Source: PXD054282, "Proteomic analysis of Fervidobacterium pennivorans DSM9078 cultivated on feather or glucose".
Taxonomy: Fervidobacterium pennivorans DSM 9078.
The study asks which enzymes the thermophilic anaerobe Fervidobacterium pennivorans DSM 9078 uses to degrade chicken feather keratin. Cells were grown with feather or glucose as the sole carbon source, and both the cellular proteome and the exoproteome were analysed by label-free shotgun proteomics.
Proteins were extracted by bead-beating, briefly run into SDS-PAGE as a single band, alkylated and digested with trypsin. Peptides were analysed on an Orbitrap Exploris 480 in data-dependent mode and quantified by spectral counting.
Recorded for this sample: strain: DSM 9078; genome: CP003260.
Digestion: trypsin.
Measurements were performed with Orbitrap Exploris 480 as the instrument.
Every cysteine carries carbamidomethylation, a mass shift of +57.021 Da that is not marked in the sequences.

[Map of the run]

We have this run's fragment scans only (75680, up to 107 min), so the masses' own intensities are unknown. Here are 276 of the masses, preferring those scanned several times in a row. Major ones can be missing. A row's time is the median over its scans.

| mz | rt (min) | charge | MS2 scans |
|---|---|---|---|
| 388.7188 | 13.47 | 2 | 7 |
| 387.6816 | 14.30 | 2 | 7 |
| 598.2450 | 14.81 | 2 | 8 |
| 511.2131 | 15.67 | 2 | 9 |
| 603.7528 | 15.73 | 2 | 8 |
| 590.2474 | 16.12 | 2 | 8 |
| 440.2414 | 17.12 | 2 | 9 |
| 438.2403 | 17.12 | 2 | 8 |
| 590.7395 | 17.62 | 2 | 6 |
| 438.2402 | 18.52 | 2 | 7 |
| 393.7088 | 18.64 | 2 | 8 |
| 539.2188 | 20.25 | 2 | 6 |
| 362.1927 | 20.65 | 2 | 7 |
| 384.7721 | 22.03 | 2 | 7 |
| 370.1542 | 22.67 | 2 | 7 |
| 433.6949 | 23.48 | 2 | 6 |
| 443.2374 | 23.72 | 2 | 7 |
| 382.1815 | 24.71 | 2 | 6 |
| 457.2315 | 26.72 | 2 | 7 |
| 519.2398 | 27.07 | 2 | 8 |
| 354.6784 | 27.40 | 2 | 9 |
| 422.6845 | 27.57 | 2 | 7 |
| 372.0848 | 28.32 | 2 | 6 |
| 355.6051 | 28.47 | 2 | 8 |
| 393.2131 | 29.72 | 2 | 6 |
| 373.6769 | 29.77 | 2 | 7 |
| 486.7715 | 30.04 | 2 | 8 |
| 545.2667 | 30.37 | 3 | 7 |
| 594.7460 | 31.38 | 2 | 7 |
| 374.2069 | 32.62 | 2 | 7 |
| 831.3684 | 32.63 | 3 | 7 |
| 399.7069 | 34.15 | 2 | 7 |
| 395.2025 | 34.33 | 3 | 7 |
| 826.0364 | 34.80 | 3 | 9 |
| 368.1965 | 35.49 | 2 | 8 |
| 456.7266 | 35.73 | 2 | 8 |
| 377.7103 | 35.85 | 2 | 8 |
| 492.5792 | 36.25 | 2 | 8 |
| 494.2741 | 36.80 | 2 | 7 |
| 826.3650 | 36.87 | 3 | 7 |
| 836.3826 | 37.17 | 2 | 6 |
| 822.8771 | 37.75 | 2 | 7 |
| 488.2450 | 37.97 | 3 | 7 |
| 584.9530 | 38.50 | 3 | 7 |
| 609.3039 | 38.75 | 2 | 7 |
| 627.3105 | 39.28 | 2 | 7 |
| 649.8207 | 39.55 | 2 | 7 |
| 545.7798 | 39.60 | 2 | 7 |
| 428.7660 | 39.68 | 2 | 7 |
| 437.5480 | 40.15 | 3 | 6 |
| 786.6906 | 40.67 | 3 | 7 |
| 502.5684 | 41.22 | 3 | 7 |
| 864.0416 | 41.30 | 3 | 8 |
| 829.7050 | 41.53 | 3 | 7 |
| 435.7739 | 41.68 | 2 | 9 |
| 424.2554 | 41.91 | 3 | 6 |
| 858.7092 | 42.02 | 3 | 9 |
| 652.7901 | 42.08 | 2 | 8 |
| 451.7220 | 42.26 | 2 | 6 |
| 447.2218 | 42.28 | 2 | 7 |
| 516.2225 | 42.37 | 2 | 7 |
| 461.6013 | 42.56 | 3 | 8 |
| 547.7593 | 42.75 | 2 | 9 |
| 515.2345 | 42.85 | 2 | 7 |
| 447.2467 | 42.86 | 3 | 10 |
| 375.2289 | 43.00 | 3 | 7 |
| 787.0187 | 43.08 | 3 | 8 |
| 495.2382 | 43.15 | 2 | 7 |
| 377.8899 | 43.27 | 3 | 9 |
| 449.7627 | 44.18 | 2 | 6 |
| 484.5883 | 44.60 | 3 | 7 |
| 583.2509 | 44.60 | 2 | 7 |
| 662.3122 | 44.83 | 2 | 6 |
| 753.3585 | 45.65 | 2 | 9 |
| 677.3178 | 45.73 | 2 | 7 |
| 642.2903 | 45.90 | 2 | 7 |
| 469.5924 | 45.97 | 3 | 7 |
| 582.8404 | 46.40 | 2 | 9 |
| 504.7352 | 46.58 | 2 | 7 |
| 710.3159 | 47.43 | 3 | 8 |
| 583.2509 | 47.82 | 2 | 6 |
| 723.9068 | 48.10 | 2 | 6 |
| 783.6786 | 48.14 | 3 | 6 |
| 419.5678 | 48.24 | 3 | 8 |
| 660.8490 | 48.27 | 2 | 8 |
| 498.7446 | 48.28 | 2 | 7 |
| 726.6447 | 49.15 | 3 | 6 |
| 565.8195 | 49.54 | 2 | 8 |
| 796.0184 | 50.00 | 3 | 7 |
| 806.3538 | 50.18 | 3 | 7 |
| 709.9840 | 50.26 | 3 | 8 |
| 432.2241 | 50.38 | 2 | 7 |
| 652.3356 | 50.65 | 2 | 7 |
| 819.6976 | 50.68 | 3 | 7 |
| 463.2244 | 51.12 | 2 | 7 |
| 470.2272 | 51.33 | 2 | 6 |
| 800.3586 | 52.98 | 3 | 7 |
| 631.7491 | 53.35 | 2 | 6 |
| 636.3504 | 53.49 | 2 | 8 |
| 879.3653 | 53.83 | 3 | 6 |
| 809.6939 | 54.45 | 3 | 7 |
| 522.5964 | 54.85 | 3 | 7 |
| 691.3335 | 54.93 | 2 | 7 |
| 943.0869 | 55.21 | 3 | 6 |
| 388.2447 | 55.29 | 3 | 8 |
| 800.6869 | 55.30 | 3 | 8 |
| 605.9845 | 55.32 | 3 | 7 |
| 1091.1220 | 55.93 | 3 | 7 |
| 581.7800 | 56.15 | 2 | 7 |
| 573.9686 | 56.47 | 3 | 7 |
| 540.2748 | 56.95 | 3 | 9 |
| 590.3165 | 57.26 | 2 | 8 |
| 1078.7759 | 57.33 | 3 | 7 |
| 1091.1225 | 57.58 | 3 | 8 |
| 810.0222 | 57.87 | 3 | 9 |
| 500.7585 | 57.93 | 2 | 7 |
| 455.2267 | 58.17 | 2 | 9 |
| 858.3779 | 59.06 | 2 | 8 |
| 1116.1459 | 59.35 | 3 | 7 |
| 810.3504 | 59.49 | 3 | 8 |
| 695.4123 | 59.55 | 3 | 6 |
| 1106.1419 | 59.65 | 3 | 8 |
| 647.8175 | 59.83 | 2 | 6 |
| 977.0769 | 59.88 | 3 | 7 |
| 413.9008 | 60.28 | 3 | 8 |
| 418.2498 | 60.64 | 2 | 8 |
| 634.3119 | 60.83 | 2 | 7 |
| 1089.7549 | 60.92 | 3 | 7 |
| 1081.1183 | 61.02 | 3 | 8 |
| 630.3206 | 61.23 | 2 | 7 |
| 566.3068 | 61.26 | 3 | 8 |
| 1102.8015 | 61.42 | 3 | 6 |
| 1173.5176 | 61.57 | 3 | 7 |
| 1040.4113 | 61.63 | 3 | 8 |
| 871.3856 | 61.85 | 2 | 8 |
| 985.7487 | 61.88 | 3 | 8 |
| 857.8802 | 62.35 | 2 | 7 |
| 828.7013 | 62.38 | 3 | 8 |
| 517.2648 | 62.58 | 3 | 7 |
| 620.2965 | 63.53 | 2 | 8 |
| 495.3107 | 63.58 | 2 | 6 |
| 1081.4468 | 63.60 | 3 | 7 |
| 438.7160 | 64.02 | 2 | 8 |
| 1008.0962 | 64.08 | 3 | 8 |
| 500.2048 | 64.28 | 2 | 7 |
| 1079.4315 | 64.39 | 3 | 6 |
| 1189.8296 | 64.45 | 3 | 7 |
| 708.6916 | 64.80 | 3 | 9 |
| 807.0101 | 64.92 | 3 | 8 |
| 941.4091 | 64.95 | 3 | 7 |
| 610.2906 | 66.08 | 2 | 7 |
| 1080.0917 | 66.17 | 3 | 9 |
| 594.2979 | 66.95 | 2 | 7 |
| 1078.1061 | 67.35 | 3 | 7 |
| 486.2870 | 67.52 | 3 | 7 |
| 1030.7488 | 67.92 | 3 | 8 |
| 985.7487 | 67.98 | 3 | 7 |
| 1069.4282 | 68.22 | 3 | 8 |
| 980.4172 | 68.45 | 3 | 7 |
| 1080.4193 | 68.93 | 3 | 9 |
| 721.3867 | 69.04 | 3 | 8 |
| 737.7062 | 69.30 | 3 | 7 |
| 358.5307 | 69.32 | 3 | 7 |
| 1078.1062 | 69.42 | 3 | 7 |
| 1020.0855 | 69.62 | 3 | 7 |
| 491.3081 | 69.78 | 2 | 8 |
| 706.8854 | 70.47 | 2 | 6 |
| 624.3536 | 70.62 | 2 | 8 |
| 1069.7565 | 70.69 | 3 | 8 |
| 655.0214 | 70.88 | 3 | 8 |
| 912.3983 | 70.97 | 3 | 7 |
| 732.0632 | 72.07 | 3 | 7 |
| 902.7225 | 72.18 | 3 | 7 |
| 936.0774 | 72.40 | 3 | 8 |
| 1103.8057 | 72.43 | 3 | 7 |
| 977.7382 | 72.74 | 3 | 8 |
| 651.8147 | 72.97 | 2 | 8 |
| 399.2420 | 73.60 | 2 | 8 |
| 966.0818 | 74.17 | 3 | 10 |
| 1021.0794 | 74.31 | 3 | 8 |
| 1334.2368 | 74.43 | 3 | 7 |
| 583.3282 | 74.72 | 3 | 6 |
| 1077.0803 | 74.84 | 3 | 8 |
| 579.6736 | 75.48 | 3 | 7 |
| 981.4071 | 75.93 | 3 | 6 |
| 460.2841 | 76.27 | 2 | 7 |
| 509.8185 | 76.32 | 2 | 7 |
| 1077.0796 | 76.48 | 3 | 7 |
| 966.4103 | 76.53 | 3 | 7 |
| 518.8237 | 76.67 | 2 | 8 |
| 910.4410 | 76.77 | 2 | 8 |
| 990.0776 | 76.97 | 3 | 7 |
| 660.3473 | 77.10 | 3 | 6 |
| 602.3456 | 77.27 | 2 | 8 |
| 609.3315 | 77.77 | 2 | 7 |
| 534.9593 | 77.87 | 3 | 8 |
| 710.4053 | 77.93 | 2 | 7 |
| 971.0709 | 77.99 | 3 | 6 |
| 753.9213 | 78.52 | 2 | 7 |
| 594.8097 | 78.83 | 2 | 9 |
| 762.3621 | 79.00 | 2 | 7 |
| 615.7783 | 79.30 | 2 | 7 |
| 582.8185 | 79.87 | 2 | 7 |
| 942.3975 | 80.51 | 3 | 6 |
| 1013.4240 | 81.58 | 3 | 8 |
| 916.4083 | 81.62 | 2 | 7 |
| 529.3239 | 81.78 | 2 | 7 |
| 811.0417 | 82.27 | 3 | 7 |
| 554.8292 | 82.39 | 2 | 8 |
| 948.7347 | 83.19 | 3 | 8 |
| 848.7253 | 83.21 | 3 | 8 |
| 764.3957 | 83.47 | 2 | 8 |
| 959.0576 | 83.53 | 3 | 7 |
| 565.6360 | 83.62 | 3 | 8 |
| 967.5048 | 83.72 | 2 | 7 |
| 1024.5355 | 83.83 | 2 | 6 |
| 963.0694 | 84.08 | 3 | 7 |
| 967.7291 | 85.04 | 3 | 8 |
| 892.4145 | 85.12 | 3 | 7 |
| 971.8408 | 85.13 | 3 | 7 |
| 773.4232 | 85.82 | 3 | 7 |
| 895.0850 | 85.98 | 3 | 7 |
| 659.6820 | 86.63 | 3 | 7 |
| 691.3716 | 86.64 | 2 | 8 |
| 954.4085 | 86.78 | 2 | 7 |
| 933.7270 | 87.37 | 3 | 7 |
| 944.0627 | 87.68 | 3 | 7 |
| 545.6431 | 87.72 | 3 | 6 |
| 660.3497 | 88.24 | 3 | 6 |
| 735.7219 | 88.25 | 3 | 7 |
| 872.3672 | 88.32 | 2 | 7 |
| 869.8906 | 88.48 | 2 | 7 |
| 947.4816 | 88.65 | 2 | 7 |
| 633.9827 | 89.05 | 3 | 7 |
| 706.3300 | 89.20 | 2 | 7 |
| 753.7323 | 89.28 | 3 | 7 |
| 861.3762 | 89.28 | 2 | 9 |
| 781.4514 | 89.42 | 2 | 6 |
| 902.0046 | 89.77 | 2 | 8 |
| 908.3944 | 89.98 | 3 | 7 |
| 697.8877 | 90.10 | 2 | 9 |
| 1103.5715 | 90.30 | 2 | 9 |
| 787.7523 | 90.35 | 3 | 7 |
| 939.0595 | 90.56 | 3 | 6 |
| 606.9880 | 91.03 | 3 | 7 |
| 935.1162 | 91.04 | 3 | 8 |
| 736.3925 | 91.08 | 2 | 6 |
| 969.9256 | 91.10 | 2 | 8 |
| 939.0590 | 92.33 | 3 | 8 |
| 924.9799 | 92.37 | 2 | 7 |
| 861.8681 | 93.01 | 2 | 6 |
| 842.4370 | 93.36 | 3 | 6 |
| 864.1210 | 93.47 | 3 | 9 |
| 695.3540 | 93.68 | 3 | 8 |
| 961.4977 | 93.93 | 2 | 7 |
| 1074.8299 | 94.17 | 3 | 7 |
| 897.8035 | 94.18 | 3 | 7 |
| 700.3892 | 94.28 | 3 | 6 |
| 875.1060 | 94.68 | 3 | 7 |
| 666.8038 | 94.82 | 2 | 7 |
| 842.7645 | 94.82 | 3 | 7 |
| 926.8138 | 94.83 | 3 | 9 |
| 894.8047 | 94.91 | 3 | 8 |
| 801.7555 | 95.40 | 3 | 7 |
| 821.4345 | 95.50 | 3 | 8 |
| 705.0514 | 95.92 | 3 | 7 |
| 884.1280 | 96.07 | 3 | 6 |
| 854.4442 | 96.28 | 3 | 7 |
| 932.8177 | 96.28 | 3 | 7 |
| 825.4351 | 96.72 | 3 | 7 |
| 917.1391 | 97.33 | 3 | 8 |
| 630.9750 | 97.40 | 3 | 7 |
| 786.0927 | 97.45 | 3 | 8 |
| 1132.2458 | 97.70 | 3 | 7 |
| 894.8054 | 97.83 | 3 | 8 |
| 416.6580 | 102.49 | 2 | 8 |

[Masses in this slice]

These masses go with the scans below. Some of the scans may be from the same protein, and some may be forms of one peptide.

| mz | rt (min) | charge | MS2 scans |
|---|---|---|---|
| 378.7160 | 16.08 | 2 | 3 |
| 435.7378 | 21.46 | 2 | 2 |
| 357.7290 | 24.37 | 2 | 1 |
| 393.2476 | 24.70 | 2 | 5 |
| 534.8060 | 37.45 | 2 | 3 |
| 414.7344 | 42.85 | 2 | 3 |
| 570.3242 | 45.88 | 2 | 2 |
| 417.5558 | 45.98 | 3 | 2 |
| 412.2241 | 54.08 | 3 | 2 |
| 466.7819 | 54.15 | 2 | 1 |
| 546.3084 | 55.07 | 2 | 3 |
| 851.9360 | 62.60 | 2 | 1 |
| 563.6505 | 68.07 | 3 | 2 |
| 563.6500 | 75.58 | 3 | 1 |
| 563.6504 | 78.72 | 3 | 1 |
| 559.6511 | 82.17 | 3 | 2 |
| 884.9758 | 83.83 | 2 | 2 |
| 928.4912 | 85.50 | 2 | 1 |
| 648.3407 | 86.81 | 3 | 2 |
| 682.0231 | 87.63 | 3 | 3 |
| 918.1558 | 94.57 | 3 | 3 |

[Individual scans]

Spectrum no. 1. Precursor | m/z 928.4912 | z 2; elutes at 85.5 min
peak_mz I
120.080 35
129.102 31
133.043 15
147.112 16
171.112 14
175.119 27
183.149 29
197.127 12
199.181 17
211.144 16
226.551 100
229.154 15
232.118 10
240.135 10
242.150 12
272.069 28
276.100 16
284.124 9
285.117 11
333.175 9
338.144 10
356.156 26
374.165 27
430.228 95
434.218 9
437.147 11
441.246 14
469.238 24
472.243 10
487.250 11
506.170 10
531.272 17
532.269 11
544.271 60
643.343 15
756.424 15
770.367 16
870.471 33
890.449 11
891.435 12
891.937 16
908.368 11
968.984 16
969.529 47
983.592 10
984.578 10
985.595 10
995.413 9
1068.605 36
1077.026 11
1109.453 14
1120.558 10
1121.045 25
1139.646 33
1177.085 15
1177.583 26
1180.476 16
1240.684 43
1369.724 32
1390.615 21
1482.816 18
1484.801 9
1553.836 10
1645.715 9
Likeliest peptide: SGTGALETAVVNLVNPGEK
Est. probability: 99%
Annotation:
* 129.102 = y1-H2O
* 147.112 = y1
* 171.112 = internal-AV
* 242.150 = internal-GAL
* 284.124 = internal-PGE
* 285.117 = b4-H2O
* 333.175 = y3
* 356.156 = b5-H2O
* 374.165 = b5
* 430.228 = y4
* 441.246 = internal-NLVN
* 469.238 = b6-H2O
* 487.250 = b6
* 544.271 = y5
* 643.343 = y6
* 756.424 = y7
* 770.367 = b9-H2O
* 870.471 = y8
* 969.529 = y9
* 1068.605 = y10
* 1139.646 = y11
* 1240.684 = y12
* 1369.724 = y13
* 1482.816 = y14
* 1553.836 = y15

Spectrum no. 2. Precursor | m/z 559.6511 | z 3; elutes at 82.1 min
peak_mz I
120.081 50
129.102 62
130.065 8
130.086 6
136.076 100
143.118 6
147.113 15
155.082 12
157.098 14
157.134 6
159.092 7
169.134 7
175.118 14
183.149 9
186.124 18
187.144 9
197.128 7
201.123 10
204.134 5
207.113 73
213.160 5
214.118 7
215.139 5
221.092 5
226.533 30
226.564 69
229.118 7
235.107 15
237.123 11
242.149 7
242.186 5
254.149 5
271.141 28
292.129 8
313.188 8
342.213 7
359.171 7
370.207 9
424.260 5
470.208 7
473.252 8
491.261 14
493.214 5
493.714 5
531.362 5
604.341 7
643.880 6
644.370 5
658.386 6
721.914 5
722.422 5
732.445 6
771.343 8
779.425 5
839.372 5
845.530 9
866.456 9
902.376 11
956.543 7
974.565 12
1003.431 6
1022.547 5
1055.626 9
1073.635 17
Likeliest peptide: AYGVNVVEIKLPW[Trp->Kynurenin]GK
Est. probability: 85%
Annotation:
* 129.102 = y1-H2O
* 130.086 = y1-NH3
* 136.076 = immonium Y
* 147.113 = y1
* 159.092 = immonium W
* 186.124 = y2-H2O
* 204.134 = y2
* 207.113 = a2
* 235.107 = b2
* 271.141 = internal-GVN
* 292.129 = b3
* 313.188 = internal-VNV
* 370.207 = internal-GVNV
* 473.252 = y4-H2O
* 491.261 = y4
* 604.341 = y5
* 643.880 = y11++
* 721.914 = y13++
* 722.422 = y13++ 13C
* 732.445 = y6
* 845.530 = y7
* 956.543 = y8-H2O
* 974.565 = y8
* 1055.626 = y9-H2O
* 1073.635 = y9

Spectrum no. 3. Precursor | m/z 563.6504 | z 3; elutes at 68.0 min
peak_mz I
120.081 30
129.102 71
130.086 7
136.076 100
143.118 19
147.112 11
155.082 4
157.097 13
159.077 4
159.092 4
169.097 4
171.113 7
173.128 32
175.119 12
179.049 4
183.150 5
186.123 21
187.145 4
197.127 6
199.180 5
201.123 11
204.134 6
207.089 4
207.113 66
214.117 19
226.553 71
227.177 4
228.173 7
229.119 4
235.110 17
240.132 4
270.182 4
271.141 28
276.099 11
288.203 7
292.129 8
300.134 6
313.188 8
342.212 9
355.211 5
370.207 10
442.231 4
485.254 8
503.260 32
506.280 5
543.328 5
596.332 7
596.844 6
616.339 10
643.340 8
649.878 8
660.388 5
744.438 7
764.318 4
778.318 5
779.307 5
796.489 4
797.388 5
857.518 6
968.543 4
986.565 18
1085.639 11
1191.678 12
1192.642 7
Compared with scan 2, this peptide measures about 12.00 Da heavier. The peaks in common include scan 2's b2, b3, y1 and y2. Shifted by that mass: scan 2's y4 to 503.260, y5 to 616.339, y6 to 744.438, y7 to 857.518, y8 to 986.565.
Likeliest peptide: AYGVNVVEIKLPW[Oxidation]GK
Est. probability: 70%
Annotation:
* 129.102 = y1-H2O
* 130.086 = y1-NH3
* 136.076 = immonium Y
* 147.112 = y1
* 159.092 = immonium W
* 186.123 = y2-H2O
* 204.134 = y2
* 207.113 = a2
* 235.110 = b2
* 271.141 = internal-GVN
* 292.129 = b3
* 313.188 = internal-VNV
* 370.207 = internal-GVNV
* 442.231 = internal-NVVE
* 503.260 = y4
* 543.328 = y9++
* 616.339 = y5
* 649.878 = y11++
* 744.438 = y6
* 857.518 = y7
* 968.543 = y8-H2O
* 986.565 = y8
* 1085.639 = y9

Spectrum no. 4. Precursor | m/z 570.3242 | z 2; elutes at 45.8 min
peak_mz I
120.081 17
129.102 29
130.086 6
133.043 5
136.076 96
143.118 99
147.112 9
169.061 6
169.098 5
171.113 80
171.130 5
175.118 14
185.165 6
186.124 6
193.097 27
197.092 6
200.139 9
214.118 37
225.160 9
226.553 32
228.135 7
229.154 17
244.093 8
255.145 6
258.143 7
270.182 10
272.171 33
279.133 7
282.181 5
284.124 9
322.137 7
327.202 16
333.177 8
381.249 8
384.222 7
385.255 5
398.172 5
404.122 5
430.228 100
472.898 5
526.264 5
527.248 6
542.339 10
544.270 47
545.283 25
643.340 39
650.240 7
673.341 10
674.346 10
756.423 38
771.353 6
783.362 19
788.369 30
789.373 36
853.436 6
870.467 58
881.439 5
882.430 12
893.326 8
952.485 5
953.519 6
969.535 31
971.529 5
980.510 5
Against scan 1, the neutral mass is about 716.33 Da lighter. The peaks in common include scan 1's y1, y3, y4, y5, y6, y7, y8 and y9.
Likeliest peptide: AVVNLVNPGEK
Est. probability: 99%
Annotation:
* 129.102 = y1-H2O
* 130.086 = y1-NH3
* 143.118 = a2
* 147.112 = y1
* 171.113 = b2
* 186.124 = internal-VN-CO
* 200.139 = internal-NL-CO
* 214.118 = internal-VN
* 228.135 = internal-NL
* 258.143 = y2-H2O
* 270.182 = b3
* 284.124 = internal-PGE
* 327.202 = internal-VNL
* 333.177 = y3
* 384.222 = b4
* 430.228 = y4
* 526.264 = y5-H2O
* 527.248 = y5-NH3
* 544.270 = y5
* 643.340 = y6
* 756.423 = y7
* 853.436 = y8-NH3
* 870.467 = y8
* 969.535 = y9

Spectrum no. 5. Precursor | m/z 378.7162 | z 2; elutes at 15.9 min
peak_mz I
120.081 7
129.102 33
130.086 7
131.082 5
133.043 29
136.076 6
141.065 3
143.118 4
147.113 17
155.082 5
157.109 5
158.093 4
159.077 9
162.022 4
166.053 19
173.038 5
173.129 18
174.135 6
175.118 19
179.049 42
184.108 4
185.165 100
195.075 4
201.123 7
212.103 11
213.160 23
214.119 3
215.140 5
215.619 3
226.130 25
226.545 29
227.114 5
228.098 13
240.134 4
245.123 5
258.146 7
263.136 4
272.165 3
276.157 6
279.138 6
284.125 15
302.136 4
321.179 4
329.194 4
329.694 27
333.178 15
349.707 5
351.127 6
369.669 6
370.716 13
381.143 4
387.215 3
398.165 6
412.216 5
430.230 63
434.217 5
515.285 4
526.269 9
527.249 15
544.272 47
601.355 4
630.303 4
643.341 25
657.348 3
Compared with scan 4, this peptide measures about 383.22 Da lighter. The peaks in common include scan 4's y1, y3, y4, y5 and y6.
Likeliest peptide: LVNPGEK
Est. probability: 99%
Annotation:
* 129.102 = y1-H2O
* 130.086 = y1-NH3
* 147.113 = y1
* 155.082 = internal-PG
* 184.108 = internal-NP-CO
* 185.165 = a2
* 212.103 = internal-NP
* 213.160 = b2
* 214.119 = internal-VN
* 215.619 = y4++
* 258.146 = y2-H2O
* 276.157 = y2
* 284.125 = internal-PGE
* 333.178 = y3
* 398.165 = internal-NPGE
* 412.216 = y4-H2O
* 430.230 = y4
* 527.249 = y5-NH3
* 544.272 = y5
* 643.341 = y6

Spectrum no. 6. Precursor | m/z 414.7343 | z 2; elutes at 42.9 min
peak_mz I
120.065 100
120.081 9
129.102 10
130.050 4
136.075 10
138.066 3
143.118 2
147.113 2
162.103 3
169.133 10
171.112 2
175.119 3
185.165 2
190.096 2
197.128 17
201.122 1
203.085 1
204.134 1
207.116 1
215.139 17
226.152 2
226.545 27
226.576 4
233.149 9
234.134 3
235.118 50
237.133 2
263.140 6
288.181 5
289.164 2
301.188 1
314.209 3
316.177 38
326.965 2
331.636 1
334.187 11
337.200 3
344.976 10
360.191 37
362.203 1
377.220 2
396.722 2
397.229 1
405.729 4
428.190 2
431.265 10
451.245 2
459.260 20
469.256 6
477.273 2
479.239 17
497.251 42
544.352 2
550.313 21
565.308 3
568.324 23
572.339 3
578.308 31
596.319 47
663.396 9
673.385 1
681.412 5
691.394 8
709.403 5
Likeliest peptide: HPVYVLT
Est. probability: 99%
Annotation:
* 120.065 = y1
* 136.075 = immonium Y
* 169.133 = internal-PV-CO
* 197.128 = internal-PV
* 215.139 = y2-H2O
* 233.149 = y2
* 235.118 = b2
* 263.140 = internal-VY
* 314.209 = y3-H2O
* 316.177 = b3-H2O
* 334.187 = b3
* 360.191 = internal-PVY
* 405.729 = precursor-H2O++
* 459.260 = internal-PVYV
* 469.256 = a4
* 477.273 = y4-H2O
* 479.239 = b4-H2O
* 497.251 = b4
* 568.324 = a5
* 578.308 = b5-H2O
* 596.319 = b5
* 673.385 = y6-H2O
* 681.412 = a6
* 709.403 = b6

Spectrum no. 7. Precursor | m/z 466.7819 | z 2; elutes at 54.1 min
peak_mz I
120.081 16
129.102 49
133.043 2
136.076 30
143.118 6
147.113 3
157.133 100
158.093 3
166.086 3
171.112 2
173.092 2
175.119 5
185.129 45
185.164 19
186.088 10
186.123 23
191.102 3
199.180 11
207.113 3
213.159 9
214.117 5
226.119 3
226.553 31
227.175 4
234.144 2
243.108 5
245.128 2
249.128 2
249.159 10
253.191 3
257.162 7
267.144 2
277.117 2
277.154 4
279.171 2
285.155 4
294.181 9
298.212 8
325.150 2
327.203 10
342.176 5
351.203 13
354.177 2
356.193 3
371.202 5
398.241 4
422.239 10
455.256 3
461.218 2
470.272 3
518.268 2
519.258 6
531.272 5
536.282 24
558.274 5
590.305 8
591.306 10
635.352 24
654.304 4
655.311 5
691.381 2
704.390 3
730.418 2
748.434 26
Likeliest peptide: AIIVNAGKF
Est. probability: 99%
Annotation:
* 120.081 = immonium F
* 157.133 = a2
* 158.093 = internal-NA-CO
* 166.086 = y1
* 185.129 = b2
* 185.164 = internal-IV-CO
* 186.088 = internal-NA
* 186.123 = internal-GK
* 199.180 = internal-II-CO
* 213.159 = internal-IV
* 214.117 = internal-VN
* 227.175 = internal-II
* 243.108 = internal-NAG
* 257.162 = internal-AGK
* 277.154 = y2-NH3
* 285.155 = internal-VNA
* 294.181 = y2
* 298.212 = b3
* 327.203 = internal-IVN
* 342.176 = internal-VNAG
* 351.203 = y3
* 371.202 = internal-NAGK
* 398.241 = internal-IVNA
* 422.239 = y4
* 519.258 = y5-NH3
* 536.282 = y5
* 635.352 = y6
* 748.434 = y7

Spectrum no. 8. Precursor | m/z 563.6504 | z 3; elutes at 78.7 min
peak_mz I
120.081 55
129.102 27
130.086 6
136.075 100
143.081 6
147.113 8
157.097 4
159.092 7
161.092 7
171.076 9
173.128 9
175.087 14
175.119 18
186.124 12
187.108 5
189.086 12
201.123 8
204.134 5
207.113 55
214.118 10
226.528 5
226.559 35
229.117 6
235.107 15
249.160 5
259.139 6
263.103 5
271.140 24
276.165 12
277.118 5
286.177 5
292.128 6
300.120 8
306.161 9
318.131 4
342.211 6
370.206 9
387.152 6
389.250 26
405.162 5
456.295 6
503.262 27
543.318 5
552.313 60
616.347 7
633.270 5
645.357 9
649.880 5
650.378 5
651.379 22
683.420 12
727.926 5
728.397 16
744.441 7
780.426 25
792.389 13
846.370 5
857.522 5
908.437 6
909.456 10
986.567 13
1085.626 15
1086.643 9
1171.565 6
Against scan 2, the neutral mass is about 12.00 Da heavier. The peaks in common include scan 2's b2, b3, y1 and y2. Shifted by that mass: scan 2's y4 to 503.262, y5 to 616.347, y6 to 744.441, y7 to 857.522, y8 to 986.567.
Likeliest peptide: AYGVNVVEIKLPW[Oxidation]GK
Est. probability: 70%
Annotation:
* 129.102 = y1-H2O
* 130.086 = y1-NH3
* 136.075 = immonium Y
* 147.113 = y1
* 159.092 = immonium W
* 186.124 = y2-H2O
* 187.108 = y2-NH3
* 204.134 = y2
* 207.113 = a2
* 235.107 = b2
* 271.140 = internal-GVN
* 292.128 = b3
* 370.206 = internal-GVNV
* 503.262 = y4
* 543.318 = y9++
* 616.347 = y5
* 649.880 = y11++
* 650.378 = y11++ 13C
* 727.926 = y13++
* 744.441 = y6
* 857.522 = y7
* 986.567 = y8
* 1085.626 = y9

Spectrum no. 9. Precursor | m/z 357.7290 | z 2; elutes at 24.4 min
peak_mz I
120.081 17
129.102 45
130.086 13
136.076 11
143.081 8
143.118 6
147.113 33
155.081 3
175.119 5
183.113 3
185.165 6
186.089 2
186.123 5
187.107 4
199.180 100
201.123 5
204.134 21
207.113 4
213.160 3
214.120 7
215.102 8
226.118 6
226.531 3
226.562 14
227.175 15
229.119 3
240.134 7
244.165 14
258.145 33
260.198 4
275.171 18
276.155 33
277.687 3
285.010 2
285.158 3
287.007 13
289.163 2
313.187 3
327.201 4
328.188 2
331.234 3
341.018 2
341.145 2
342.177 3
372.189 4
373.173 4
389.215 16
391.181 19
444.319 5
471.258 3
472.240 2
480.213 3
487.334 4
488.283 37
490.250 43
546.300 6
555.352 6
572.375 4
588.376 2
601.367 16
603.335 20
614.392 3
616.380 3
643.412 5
Likeliest peptide: IIVNAGK
Est. probability: 99%
Annotation:
* 129.102 = y1-H2O
* 130.086 = y1-NH3
* 147.113 = y1
* 185.165 = internal-IV-CO
* 186.089 = internal-NA
* 186.123 = y2-H2O
* 187.107 = y2-NH3
* 199.180 = a2
* 204.134 = y2
* 213.160 = internal-IV
* 214.120 = internal-VN
* 227.175 = b2
* 258.145 = y3-NH3
* 275.171 = y3
* 285.158 = internal-VNA
* 327.201 = internal-IVN
* 342.177 = internal-VNAG
* 372.189 = y4-NH3
* 389.215 = y4
* 471.258 = y5-NH3
* 488.283 = y5
* 601.367 = y6

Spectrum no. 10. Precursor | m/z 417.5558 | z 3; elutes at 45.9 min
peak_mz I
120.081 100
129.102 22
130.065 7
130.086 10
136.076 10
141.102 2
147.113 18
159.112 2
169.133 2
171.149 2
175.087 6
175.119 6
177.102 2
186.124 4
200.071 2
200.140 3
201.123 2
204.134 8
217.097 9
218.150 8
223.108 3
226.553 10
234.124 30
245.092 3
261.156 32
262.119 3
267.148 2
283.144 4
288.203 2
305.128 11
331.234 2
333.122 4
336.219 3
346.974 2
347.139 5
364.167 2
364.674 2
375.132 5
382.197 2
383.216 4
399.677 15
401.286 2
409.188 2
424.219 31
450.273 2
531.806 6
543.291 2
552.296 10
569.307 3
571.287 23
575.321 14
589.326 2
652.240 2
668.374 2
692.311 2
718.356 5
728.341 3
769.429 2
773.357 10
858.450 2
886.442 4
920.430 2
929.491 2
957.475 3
Likeliest peptide: FGERW[Oxidation]VEIAK
Est. probability: 70%
Annotation:
* 120.081 = immonium F
* 129.102 = y1-H2O
* 130.086 = y1-NH3
* 147.113 = y1
* 177.102 = a2
* 200.140 = y2-H2O
* 201.123 = y2-NH3
* 218.150 = y2
* 331.234 = y3
* 543.291 = y9-H2O++
* 552.296 = y9++
* 692.311 = b5
* 920.430 = b7

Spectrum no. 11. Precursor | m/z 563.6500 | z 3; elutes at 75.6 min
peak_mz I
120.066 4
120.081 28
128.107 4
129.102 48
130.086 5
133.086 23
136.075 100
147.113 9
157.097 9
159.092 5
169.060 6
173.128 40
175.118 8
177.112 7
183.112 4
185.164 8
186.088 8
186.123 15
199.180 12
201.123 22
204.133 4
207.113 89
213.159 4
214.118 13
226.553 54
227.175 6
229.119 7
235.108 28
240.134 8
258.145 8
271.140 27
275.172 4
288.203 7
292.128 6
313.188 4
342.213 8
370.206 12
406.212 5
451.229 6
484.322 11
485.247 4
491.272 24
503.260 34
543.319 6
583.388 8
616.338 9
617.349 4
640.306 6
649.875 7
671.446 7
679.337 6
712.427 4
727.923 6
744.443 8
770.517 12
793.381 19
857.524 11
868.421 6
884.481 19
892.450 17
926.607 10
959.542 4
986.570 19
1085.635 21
Relative to scan 2, this peptide measures about 12.00 Da heavier. Shared peaks include that scan's b2, b3, y1 and y2. Moved by the same mass: that scan's y4 to 503.260, y5 to 616.338, y6 to 744.443, y7 to 857.524, y8 to 986.570.
Likeliest peptide: AYGVNVVEIKLPW[Oxidation]GK
Est. probability: 90%
Annotation:
* 129.102 = y1-H2O
* 130.086 = y1-NH3
* 136.075 = immonium Y
* 147.113 = y1
* 159.092 = immonium W
* 186.123 = y2-H2O
* 204.133 = y2
* 207.113 = a2
* 235.108 = b2
* 271.140 = internal-GVN
* 292.128 = b3
* 313.188 = internal-VNV
* 370.206 = internal-GVNV
* 406.212 = y3
* 485.247 = y4-H2O
* 503.260 = y4
* 543.319 = y9++
* 616.338 = y5
* 649.875 = y11++
* 727.923 = y13++
* 744.443 = y6
* 857.524 = y7
* 986.570 = y8
* 1085.635 = y9

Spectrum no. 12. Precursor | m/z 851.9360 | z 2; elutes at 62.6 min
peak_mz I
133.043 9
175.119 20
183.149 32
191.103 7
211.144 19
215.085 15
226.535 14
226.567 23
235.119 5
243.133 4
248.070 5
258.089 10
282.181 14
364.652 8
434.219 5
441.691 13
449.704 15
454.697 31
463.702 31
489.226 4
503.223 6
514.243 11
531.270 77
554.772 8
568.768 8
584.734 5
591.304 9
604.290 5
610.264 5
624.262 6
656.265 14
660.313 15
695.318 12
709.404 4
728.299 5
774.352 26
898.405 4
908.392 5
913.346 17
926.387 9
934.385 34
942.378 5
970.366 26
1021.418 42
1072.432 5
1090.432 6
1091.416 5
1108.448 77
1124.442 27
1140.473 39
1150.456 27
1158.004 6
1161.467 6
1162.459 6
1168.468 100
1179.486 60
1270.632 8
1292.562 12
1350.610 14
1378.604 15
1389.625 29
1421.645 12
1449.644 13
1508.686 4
Likeliest peptide: HPVYVLTSSGTGALETA
Est. probability: 50%
Annotation:
* 191.103 = y2
* 235.119 = b2
* 591.304 = b12-H2O++
* 709.404 = b6
* 1270.632 = b13

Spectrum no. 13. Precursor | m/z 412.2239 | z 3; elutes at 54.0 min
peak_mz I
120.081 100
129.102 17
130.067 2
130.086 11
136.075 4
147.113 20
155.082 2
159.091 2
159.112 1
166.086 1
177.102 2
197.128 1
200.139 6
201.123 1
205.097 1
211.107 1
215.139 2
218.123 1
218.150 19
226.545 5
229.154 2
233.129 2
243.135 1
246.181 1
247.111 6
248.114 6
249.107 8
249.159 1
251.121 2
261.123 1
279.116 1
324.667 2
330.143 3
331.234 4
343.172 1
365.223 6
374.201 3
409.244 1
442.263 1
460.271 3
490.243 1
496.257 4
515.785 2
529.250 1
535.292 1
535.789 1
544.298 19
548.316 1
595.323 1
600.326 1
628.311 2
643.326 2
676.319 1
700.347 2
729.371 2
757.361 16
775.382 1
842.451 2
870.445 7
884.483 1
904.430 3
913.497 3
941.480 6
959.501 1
Likeliest peptide: FGERWVEIAK
Est. probability: 99%
Annotation:
* 120.081 = immonium F
* 129.102 = y1-H2O
* 130.086 = y1-NH3
* 147.113 = y1
* 159.091 = immonium W
* 177.102 = a2
* 200.139 = y2-H2O
* 201.123 = y2-NH3
* 205.097 = b2
* 215.139 = internal-EI-CO
* 218.150 = y2
* 243.135 = internal-EI
* 331.234 = y3
* 343.172 = internal-GER
* 442.263 = y4-H2O
* 460.271 = y4
* 490.243 = b4
* 515.785 = y8++
* 529.250 = internal-GERW
* 535.292 = y9-H2O++
* 535.789 = y9-NH3++
* 544.298 = y9++
* 676.319 = b5
* 775.382 = b6
* 904.430 = b7

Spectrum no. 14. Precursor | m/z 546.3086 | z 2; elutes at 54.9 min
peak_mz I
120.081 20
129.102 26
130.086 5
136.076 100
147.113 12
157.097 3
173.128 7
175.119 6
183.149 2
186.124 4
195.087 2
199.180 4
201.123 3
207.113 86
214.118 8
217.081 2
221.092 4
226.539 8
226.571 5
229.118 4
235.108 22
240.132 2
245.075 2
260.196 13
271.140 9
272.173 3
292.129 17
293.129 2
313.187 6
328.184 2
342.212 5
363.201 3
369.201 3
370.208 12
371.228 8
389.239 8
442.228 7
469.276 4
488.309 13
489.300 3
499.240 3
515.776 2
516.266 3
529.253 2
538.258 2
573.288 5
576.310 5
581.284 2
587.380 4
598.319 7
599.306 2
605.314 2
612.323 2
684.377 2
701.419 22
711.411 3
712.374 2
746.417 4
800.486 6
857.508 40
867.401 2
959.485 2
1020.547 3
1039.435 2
Compared with scan 2, this peptide measures about 585.33 Da lighter. Shared peaks include scan 2's b2, b3 and y1. Shifted by that mass: that scan's y7 to 260.196 (y2 here), y8 to 389.239 (y3 here), y9 to 488.309 (y4 here).
Likeliest peptide: AYGVNVVEIK
Est. probability: 99%
Annotation:
* 129.102 = y1-H2O
* 130.086 = y1-NH3
* 136.076 = immonium Y
* 147.113 = y1
* 157.097 = internal-GV
* 186.124 = internal-VN-CO
* 201.123 = internal-VE-CO
* 207.113 = a2
* 214.118 = internal-VN
* 221.092 = internal-YG
* 229.118 = internal-VE
* 235.108 = b2
* 260.196 = y2
* 271.140 = internal-GVN
* 292.129 = b3
* 313.187 = internal-VNV
* 328.184 = internal-VVE
* 342.212 = y6-H2O++
* 370.208 = internal-GVNV
* 371.228 = y3-H2O
* 389.239 = y3
* 442.228 = internal-NVVE
* 488.309 = y4
* 587.380 = y5
* 701.419 = y6
* 800.486 = y7
* 857.508 = y8

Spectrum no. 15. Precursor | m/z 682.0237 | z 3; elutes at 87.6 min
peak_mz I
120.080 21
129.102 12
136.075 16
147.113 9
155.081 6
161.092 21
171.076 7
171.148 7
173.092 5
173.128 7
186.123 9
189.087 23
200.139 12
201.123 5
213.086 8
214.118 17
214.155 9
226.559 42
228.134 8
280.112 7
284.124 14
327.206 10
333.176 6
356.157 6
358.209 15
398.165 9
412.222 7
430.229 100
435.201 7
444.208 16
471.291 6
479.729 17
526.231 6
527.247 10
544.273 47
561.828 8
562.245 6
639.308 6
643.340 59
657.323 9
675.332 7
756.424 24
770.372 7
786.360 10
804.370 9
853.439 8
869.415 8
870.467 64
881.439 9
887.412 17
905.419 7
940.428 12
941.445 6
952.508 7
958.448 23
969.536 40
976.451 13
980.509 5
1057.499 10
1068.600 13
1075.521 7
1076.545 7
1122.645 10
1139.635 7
Against scan 1, the neutral mass is about 188.08 Da heavier. Recurring here: that scan's y4, y5, y6, y7, y8, y9, y10 and y11. Moved by the same mass: that scan's b5 to 562.245 (b7 here), b6 to 675.332 (b8 here).
Likeliest peptide: TSSGTGALETAVVNLVNPGEK
Est. probability: 99%
Annotation:
* 129.102 = y1-H2O
* 147.113 = y1
* 155.081 = internal-PG
* 161.092 = a2
* 171.076 = b2-H2O
* 173.092 = internal-TA
* 186.123 = internal-VN-CO
* 189.087 = b2
* 200.139 = internal-NL-CO
* 214.118 = internal-VN
* 228.134 = internal-NL
* 284.124 = internal-PGE
* 333.176 = y3
* 398.165 = internal-NPGE
* 412.222 = y4-H2O
* 430.229 = y4
* 527.247 = y5-NH3
* 544.273 = y5
* 562.245 = b7
* 643.340 = y6
* 657.323 = b8-H2O
* 675.332 = b8
* 756.424 = y7
* 786.360 = b9-H2O
* 804.370 = b9
* 853.439 = y8-NH3
* 870.467 = y8
* 887.412 = b10-H2O
* 905.419 = b10
* 952.508 = y9-NH3
* 958.448 = b11-H2O
* 969.536 = y9
* 976.451 = b11
* 1068.600 = y10
* 1075.521 = b12
* 1139.635 = y11

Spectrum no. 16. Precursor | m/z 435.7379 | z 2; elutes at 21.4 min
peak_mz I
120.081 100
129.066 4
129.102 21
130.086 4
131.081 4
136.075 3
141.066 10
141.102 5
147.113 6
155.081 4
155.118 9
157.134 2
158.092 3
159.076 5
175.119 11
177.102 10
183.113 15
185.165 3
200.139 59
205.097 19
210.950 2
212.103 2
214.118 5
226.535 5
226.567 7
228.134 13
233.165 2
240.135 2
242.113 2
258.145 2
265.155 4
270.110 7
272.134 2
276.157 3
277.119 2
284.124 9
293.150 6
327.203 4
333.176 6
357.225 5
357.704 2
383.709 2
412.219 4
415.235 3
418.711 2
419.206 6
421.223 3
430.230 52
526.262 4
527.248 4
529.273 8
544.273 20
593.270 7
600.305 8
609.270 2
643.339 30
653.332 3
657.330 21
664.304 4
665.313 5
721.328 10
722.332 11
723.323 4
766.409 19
Compared with scan 5, this peptide measures about 114.04 Da heavier. Shared peaks include scan 5's y1, y2, y3, y4, y5 and y6. Shifted by that mass: scan 5's b2 to 327.203 (b3 here).
Likeliest peptide: NLVNPGEK
Est. probability: 99%
Annotation:
* 129.102 = y1-H2O
* 130.086 = y1-NH3
* 147.113 = y1
* 200.139 = a2
* 228.134 = b2
* 258.145 = y2-H2O
* 276.157 = y2
* 284.124 = internal-PGE
* 327.203 = b3
* 333.176 = y3
* 412.219 = y4-H2O
* 430.230 = y4
* 526.262 = y5-H2O
* 527.248 = y5-NH3
* 544.273 = y5
* 643.339 = y6

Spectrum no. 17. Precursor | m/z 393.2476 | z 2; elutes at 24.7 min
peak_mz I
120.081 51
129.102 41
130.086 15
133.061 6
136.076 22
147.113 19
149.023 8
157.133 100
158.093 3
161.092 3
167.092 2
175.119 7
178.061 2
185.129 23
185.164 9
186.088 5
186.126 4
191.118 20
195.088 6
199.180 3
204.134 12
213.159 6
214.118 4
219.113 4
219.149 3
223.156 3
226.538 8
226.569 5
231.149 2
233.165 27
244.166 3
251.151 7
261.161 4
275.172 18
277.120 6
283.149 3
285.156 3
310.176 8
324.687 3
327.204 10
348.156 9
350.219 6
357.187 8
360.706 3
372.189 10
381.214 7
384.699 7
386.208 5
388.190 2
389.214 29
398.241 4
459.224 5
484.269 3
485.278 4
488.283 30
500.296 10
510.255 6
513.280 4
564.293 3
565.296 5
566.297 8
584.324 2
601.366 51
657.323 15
Relative to scan 9, the neutral mass is about 71.04 Da heavier. The peaks in common include that scan's y1, y2, y3, y4, y5 and y6.
Likeliest peptide: AIIVNAGK
Est. probability: 99%
Annotation:
* 129.102 = y1-H2O
* 130.086 = y1-NH3
* 147.113 = y1
* 157.133 = a2
* 158.093 = internal-NA-CO
* 185.129 = b2
* 185.164 = internal-IV-CO
* 186.088 = internal-NA
* 186.126 = y2-H2O
* 204.134 = y2
* 213.159 = internal-IV
* 214.118 = internal-VN
* 275.172 = y3
* 285.156 = internal-VNA
* 327.204 = internal-IVN
* 372.189 = y4-NH3
* 389.214 = y4
* 398.241 = internal-IVNA
* 488.283 = y5
* 601.366 = y6

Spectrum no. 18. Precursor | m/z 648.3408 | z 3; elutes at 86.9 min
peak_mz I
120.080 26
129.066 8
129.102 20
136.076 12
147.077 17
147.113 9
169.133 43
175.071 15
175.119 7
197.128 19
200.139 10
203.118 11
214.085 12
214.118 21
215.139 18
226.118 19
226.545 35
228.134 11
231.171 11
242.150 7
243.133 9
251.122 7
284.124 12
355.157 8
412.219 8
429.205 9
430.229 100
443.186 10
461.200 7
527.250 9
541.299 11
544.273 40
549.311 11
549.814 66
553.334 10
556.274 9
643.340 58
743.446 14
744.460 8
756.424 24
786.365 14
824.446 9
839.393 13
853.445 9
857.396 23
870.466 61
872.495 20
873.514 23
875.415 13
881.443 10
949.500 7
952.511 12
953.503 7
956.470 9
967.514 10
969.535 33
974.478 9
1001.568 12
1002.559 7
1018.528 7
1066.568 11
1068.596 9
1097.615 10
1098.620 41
Compared with scan 1, the neutral mass is about 87.03 Da heavier. Recurring here: that scan's y1, y4, y5, y6, y7, y8, y9 and y10. Shifted by that mass: scan 1's b5 to 461.200 (b6 here).
Likeliest peptide: SSGTGALETAVVNLVNPGEK
Est. probability: 99%
Annotation:
* 129.066 = internal-GA
* 129.102 = y1-H2O
* 147.077 = a2
* 147.113 = y1
* 175.071 = b2
* 200.139 = internal-NL-CO
* 214.085 = b3-H2O
* 214.118 = internal-VN
* 215.139 = internal-LE-CO
* 228.134 = internal-NL
* 242.150 = internal-GAL
* 243.133 = internal-LE
* 284.124 = internal-PGE
* 412.219 = y4-H2O
* 430.229 = y4
* 443.186 = b6-H2O
* 461.200 = b6
* 527.250 = y5-NH3
* 544.273 = y5
* 556.274 = b7-H2O
* 643.340 = y6
* 756.424 = y7
* 786.365 = b9-H2O
* 853.445 = y8-NH3
* 857.396 = b10-H2O
* 870.466 = y8
* 875.415 = b10
* 952.511 = y9-NH3
* 956.470 = b11-H2O
* 969.535 = y9
* 974.478 = b11
* 1068.596 = y10

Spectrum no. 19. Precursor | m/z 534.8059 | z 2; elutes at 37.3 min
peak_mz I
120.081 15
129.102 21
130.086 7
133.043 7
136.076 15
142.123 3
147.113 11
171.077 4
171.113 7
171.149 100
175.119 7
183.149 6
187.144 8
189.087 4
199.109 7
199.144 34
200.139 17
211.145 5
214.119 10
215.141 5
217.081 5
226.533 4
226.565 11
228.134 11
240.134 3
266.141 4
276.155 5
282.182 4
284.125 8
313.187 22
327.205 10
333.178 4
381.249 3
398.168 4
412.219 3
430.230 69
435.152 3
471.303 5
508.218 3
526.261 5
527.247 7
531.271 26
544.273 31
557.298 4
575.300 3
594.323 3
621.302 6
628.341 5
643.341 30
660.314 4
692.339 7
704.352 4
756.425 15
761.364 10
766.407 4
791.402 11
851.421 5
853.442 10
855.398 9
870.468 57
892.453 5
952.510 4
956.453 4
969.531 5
Against scan 4, this peptide measures about 71.04 Da lighter. The peaks in common include that scan's y1, y3, y4, y5, y6, y7, y8 and y9. Moved by the same mass: scan 4's b3 to 199.144 (b2 here), b4 to 313.187 (b3 here).
Likeliest peptide: VVNLVNPGEK
Est. probability: 99%
Annotation:
* 129.102 = y1-H2O
* 130.086 = y1-NH3
* 147.113 = y1
* 171.149 = a2
* 199.144 = b2
* 200.139 = internal-NL-CO
* 214.119 = internal-VN
* 228.134 = internal-NL
* 276.155 = y2
* 284.125 = internal-PGE
* 313.187 = b3
* 327.205 = internal-VNL
* 333.178 = y3
* 398.168 = internal-NPGE
* 412.219 = y4-H2O
* 430.230 = y4
* 526.261 = y5-H2O
* 527.247 = y5-NH3
* 544.273 = y5
* 643.341 = y6
* 756.425 = y7
* 853.442 = y8-NH3
* 870.468 = y8
* 952.510 = y9-NH3
* 969.531 = y9

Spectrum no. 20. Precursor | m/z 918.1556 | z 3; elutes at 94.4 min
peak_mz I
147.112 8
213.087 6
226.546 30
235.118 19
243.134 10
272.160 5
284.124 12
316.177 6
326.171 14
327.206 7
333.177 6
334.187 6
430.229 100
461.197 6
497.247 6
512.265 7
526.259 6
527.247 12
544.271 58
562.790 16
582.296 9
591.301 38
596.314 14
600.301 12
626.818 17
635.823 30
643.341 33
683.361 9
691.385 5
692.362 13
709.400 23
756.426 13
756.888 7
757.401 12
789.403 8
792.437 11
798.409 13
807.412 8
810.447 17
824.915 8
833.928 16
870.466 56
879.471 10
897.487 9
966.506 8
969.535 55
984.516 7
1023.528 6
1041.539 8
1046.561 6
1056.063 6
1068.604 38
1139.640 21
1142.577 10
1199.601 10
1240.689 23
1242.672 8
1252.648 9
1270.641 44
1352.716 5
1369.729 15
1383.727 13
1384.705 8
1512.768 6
Relative to scan 15, this peptide measures about 708.40 Da heavier. Recurring here: that scan's y4, y5, y6, y7, y8, y9, y10 and y11. Shifted by that mass: scan 15's b2 to 897.487 (b8 here), b7 to 1270.641 (b13 here), b8 to 1383.727 (b14 here), b9 to 1512.768 (b15 here).
Likeliest peptide: HPVYVLTSSGTGALETAVVNLVNPGEK
Est. probability: 99%
Annotation:
* 147.112 = y1
* 235.118 = b2
* 243.134 = internal-LE
* 272.160 = internal-TAV
* 284.124 = internal-PGE
* 316.177 = b3-H2O
* 333.177 = y3
* 334.187 = b3
* 430.229 = y4
* 497.247 = b4
* 512.265 = b10-H2O++
* 526.259 = y5-H2O
* 527.247 = y5-NH3
* 544.271 = y5
* 562.790 = b11-H2O++
* 591.301 = b12-H2O++
* 596.314 = b5
* 600.301 = b12++
* 626.818 = b13-H2O++
* 635.823 = b13++
* 643.341 = y6
* 683.361 = b14-H2O++
* 691.385 = b6-H2O
* 692.362 = b14++
* 709.400 = b6
* 756.426 = y7
* 756.888 = b15++
* 792.437 = b7-H2O
* 798.409 = b16-H2O++
* 807.412 = b16++
* 810.447 = b7
* 833.928 = b17-H2O++
* 870.466 = y8
* 879.471 = b8-H2O
* 897.487 = b8
* 966.506 = b9-H2O
* 969.535 = y9
* 984.516 = b9
* 1023.528 = b10-H2O
* 1041.539 = b10
* 1046.561 = b21-H2O++
* 1068.604 = y10
* 1139.640 = y11
* 1142.577 = b11
* 1199.601 = b12
* 1240.689 = y12
* 1270.641 = b13
* 1369.729 = y13
* 1383.727 = b14
* 1512.768 = b15

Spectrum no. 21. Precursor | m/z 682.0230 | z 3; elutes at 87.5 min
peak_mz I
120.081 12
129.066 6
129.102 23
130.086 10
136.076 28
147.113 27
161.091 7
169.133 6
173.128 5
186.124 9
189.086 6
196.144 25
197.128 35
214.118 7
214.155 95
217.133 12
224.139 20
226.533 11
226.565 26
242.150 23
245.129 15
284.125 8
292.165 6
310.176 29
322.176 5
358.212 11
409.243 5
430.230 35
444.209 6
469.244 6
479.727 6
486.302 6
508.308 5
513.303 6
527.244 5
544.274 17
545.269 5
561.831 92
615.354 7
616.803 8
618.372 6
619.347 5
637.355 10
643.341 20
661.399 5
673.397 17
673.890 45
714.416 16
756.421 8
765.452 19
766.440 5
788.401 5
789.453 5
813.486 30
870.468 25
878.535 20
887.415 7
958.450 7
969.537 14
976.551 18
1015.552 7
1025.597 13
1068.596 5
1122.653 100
Same precursor as scan 15 and at about the same time. The peaks in common include scan 15's y1, y4, y5, y6, y7, y8, y9 and y10.
Likeliest peptide: TSSGTGALETAVVNLVNPGEK
Est. probability: 90%
Annotation:
* 129.102 = y1-H2O
* 130.086 = y1-NH3
* 147.113 = y1
* 161.091 = a2
* 189.086 = b2
* 322.176 = y6++
* 430.230 = y4
* 527.244 = y5-NH3
* 544.274 = y5
* 643.341 = y6
* 756.421 = y7
* 870.468 = y8
* 887.415 = b10-H2O
* 958.450 = b11-H2O
* 969.537 = y9
* 1068.596 = y10

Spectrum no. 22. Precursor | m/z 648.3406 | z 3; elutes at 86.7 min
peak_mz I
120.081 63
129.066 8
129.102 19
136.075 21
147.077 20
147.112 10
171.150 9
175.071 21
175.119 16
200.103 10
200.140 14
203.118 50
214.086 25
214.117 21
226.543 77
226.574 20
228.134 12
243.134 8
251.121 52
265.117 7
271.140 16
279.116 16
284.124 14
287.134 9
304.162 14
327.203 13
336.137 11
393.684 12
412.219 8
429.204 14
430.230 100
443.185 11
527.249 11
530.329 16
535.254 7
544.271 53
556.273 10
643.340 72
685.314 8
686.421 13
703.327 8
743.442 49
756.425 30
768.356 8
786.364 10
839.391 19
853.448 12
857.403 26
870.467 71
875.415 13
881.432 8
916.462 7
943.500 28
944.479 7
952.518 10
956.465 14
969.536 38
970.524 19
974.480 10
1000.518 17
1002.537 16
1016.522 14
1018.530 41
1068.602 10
Same precursor as scan 18 and at about the same time. Shared peaks include that scan's y1, y4, y5, y6, y7, y8, y9 and y10.
Likeliest peptide: SSGTGALETAVVNLVNPGEK
Est. probability: 99%
Annotation:
* 129.066 = internal-GA
* 129.102 = y1-H2O
* 147.077 = a2
* 147.112 = y1
* 175.071 = b2
* 200.140 = internal-NL-CO
* 214.117 = internal-VN
* 228.134 = internal-NL
* 243.134 = internal-LE
* 284.124 = internal-PGE
* 287.134 = internal-GTGA
* 327.203 = internal-VNL
* 412.219 = y4-H2O
* 430.230 = y4
* 443.185 = b6-H2O
* 527.249 = y5-NH3
* 544.271 = y5
* 556.273 = b7-H2O
* 643.340 = y6
* 685.314 = b8-H2O
* 703.327 = b8
* 756.425 = y7
* 786.364 = b9-H2O
* 853.448 = y8-NH3
* 857.403 = b10-H2O
* 870.467 = y8
* 875.415 = b10
* 952.518 = y9-NH3
* 956.465 = b11-H2O
* 969.536 = y9
* 974.480 = b11
* 1068.602 = y10

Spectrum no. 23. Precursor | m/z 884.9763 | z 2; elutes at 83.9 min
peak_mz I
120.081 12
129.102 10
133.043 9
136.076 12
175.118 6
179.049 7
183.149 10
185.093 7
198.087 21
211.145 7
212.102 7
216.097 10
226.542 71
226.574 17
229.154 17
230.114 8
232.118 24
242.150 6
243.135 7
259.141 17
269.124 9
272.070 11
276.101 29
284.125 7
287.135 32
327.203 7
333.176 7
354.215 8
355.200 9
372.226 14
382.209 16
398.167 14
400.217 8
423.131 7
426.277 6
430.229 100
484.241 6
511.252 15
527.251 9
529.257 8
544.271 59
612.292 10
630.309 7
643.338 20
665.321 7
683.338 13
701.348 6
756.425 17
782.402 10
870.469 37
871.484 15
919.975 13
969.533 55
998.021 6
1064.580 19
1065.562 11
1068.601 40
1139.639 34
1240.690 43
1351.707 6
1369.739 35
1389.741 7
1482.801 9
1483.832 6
Relative to scan 1, this peptide measures about 87.03 Da lighter. Recurring here: scan 1's y7, y8, y9, y10, y11, y12, y13 and y14. Moved by the same mass: that scan's b5 to 287.135 (b4 here), b6 to 400.217 (b5 here).
Likeliest peptide: GTGALETAVVNLVNPGEK
Est. probability: 99%
Annotation:
* 129.102 = y1-H2O
* 198.087 = b3-H2O
* 212.102 = internal-NP
* 216.097 = b3
* 230.114 = internal-TGA
* 242.150 = internal-GAL
* 243.135 = internal-LE
* 259.141 = a4
* 269.124 = b4-H2O
* 284.125 = internal-PGE
* 287.135 = b4
* 327.203 = internal-VNL
* 333.176 = y3
* 372.226 = a5
* 382.209 = b5-H2O
* 398.167 = internal-NPGE
* 400.217 = b5
* 430.229 = y4
* 511.252 = b6-H2O
* 527.251 = y5-NH3
* 529.257 = b6
* 544.271 = y5
* 612.292 = b7-H2O
* 630.309 = b7
* 643.338 = y6
* 683.338 = b8-H2O
* 701.348 = b8
* 756.425 = y7
* 782.402 = b9-H2O
* 870.469 = y8
* 969.533 = y9
* 1068.601 = y10
* 1139.639 = y11
* 1240.690 = y12
* 1351.707 = y13-H2O
* 1369.739 = y13
* 1482.801 = y14

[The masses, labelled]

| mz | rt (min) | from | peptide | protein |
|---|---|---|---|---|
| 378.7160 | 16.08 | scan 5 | LVNPGEK | Serine-pyruvate aminotransferase/archaeal aspartate aminotransferase (H9UAE0) |
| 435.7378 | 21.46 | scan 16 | NLVNPGEK | Serine-pyruvate aminotransferase/archaeal aspartate aminotransferase (H9UAE0) |
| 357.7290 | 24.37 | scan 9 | IIVNAGK | Serine-pyruvate aminotransferase/archaeal aspartate aminotransferase (H9UAE0) |
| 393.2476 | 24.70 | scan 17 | AIIVNAGK | Serine-pyruvate aminotransferase/archaeal aspartate aminotransferase (H9UAE0) |
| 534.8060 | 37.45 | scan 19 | VVNLVNPGEK | Serine-pyruvate aminotransferase/archaeal aspartate aminotransferase (H9UAE0) |
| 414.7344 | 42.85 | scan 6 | HPVYVLT | Serine-pyruvate aminotransferase/archaeal aspartate aminotransferase (H9UAE0) |
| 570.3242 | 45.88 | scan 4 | AVVNLVNPGEK | Serine-pyruvate aminotransferase/archaeal aspartate aminotransferase (H9UAE0) |
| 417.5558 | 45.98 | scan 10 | FGERW[Oxidation]VEIAK (uncertain) | Serine-pyruvate aminotransferase/archaeal aspartate aminotransferase (H9UAE0), if the peptide is right |
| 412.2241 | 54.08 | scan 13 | FGERWVEIAK | Serine-pyruvate aminotransferase/archaeal aspartate aminotransferase (H9UAE0) |
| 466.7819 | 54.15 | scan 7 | AIIVNAGKF | Serine-pyruvate aminotransferase/archaeal aspartate aminotransferase (H9UAE0) |
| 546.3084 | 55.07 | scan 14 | AYGVNVVEIK | Serine-pyruvate aminotransferase/archaeal aspartate aminotransferase (H9UAE0) |
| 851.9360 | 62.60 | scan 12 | HPVYVLTSSGTGALETA (only a guess) | Serine-pyruvate aminotransferase/archaeal aspartate aminotransferase (H9UAE0), if the peptide is right |
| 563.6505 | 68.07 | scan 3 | AYGVNVVEIKLPW[Oxidation]GK (uncertain) | Serine-pyruvate aminotransferase/archaeal aspartate aminotransferase (H9UAE0), if the peptide is right |
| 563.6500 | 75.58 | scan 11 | AYGVNVVEIKLPW[Oxidation]GK | Serine-pyruvate aminotransferase/archaeal aspartate aminotransferase (H9UAE0) |
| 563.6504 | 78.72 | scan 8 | AYGVNVVEIKLPW[Oxidation]GK (uncertain) | Serine-pyruvate aminotransferase/archaeal aspartate aminotransferase (H9UAE0), if the peptide is right |
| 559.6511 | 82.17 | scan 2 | AYGVNVVEIKLPW[Trp->Kynurenin]GK | Serine-pyruvate aminotransferase/archaeal aspartate aminotransferase (H9UAE0) |
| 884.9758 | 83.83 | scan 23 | GTGALETAVVNLVNPGEK | Serine-pyruvate aminotransferase/archaeal aspartate aminotransferase (H9UAE0) |
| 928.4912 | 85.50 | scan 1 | SGTGALETAVVNLVNPGEK | Serine-pyruvate aminotransferase/archaeal aspartate aminotransferase (H9UAE0) |
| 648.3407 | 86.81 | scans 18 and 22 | SSGTGALETAVVNLVNPGEK | Serine-pyruvate aminotransferase/archaeal aspartate aminotransferase (H9UAE0) |
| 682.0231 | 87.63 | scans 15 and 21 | TSSGTGALETAVVNLVNPGEK | Serine-pyruvate aminotransferase/archaeal aspartate aminotransferase (H9UAE0) |
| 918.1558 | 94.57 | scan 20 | HPVYVLTSSGTGALETAVVNLVNPGEK | Serine-pyruvate aminotransferase/archaeal aspartate aminotransferase (H9UAE0) |

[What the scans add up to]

- Scans 1, 2, 4, 5, 6, 7, 9, 11, 13, 14, 15, 16, 17, 18, 19, 20, 21, 22 and 23: 16 peptides of Serine-pyruvate aminotransferase/archaeal aspartate aminotransferase (Ferpe_0342, H9UAE0). These scans cover residues 54-113 of its 380 residues. Scans 3, 8, 10 and 12 may belong here too.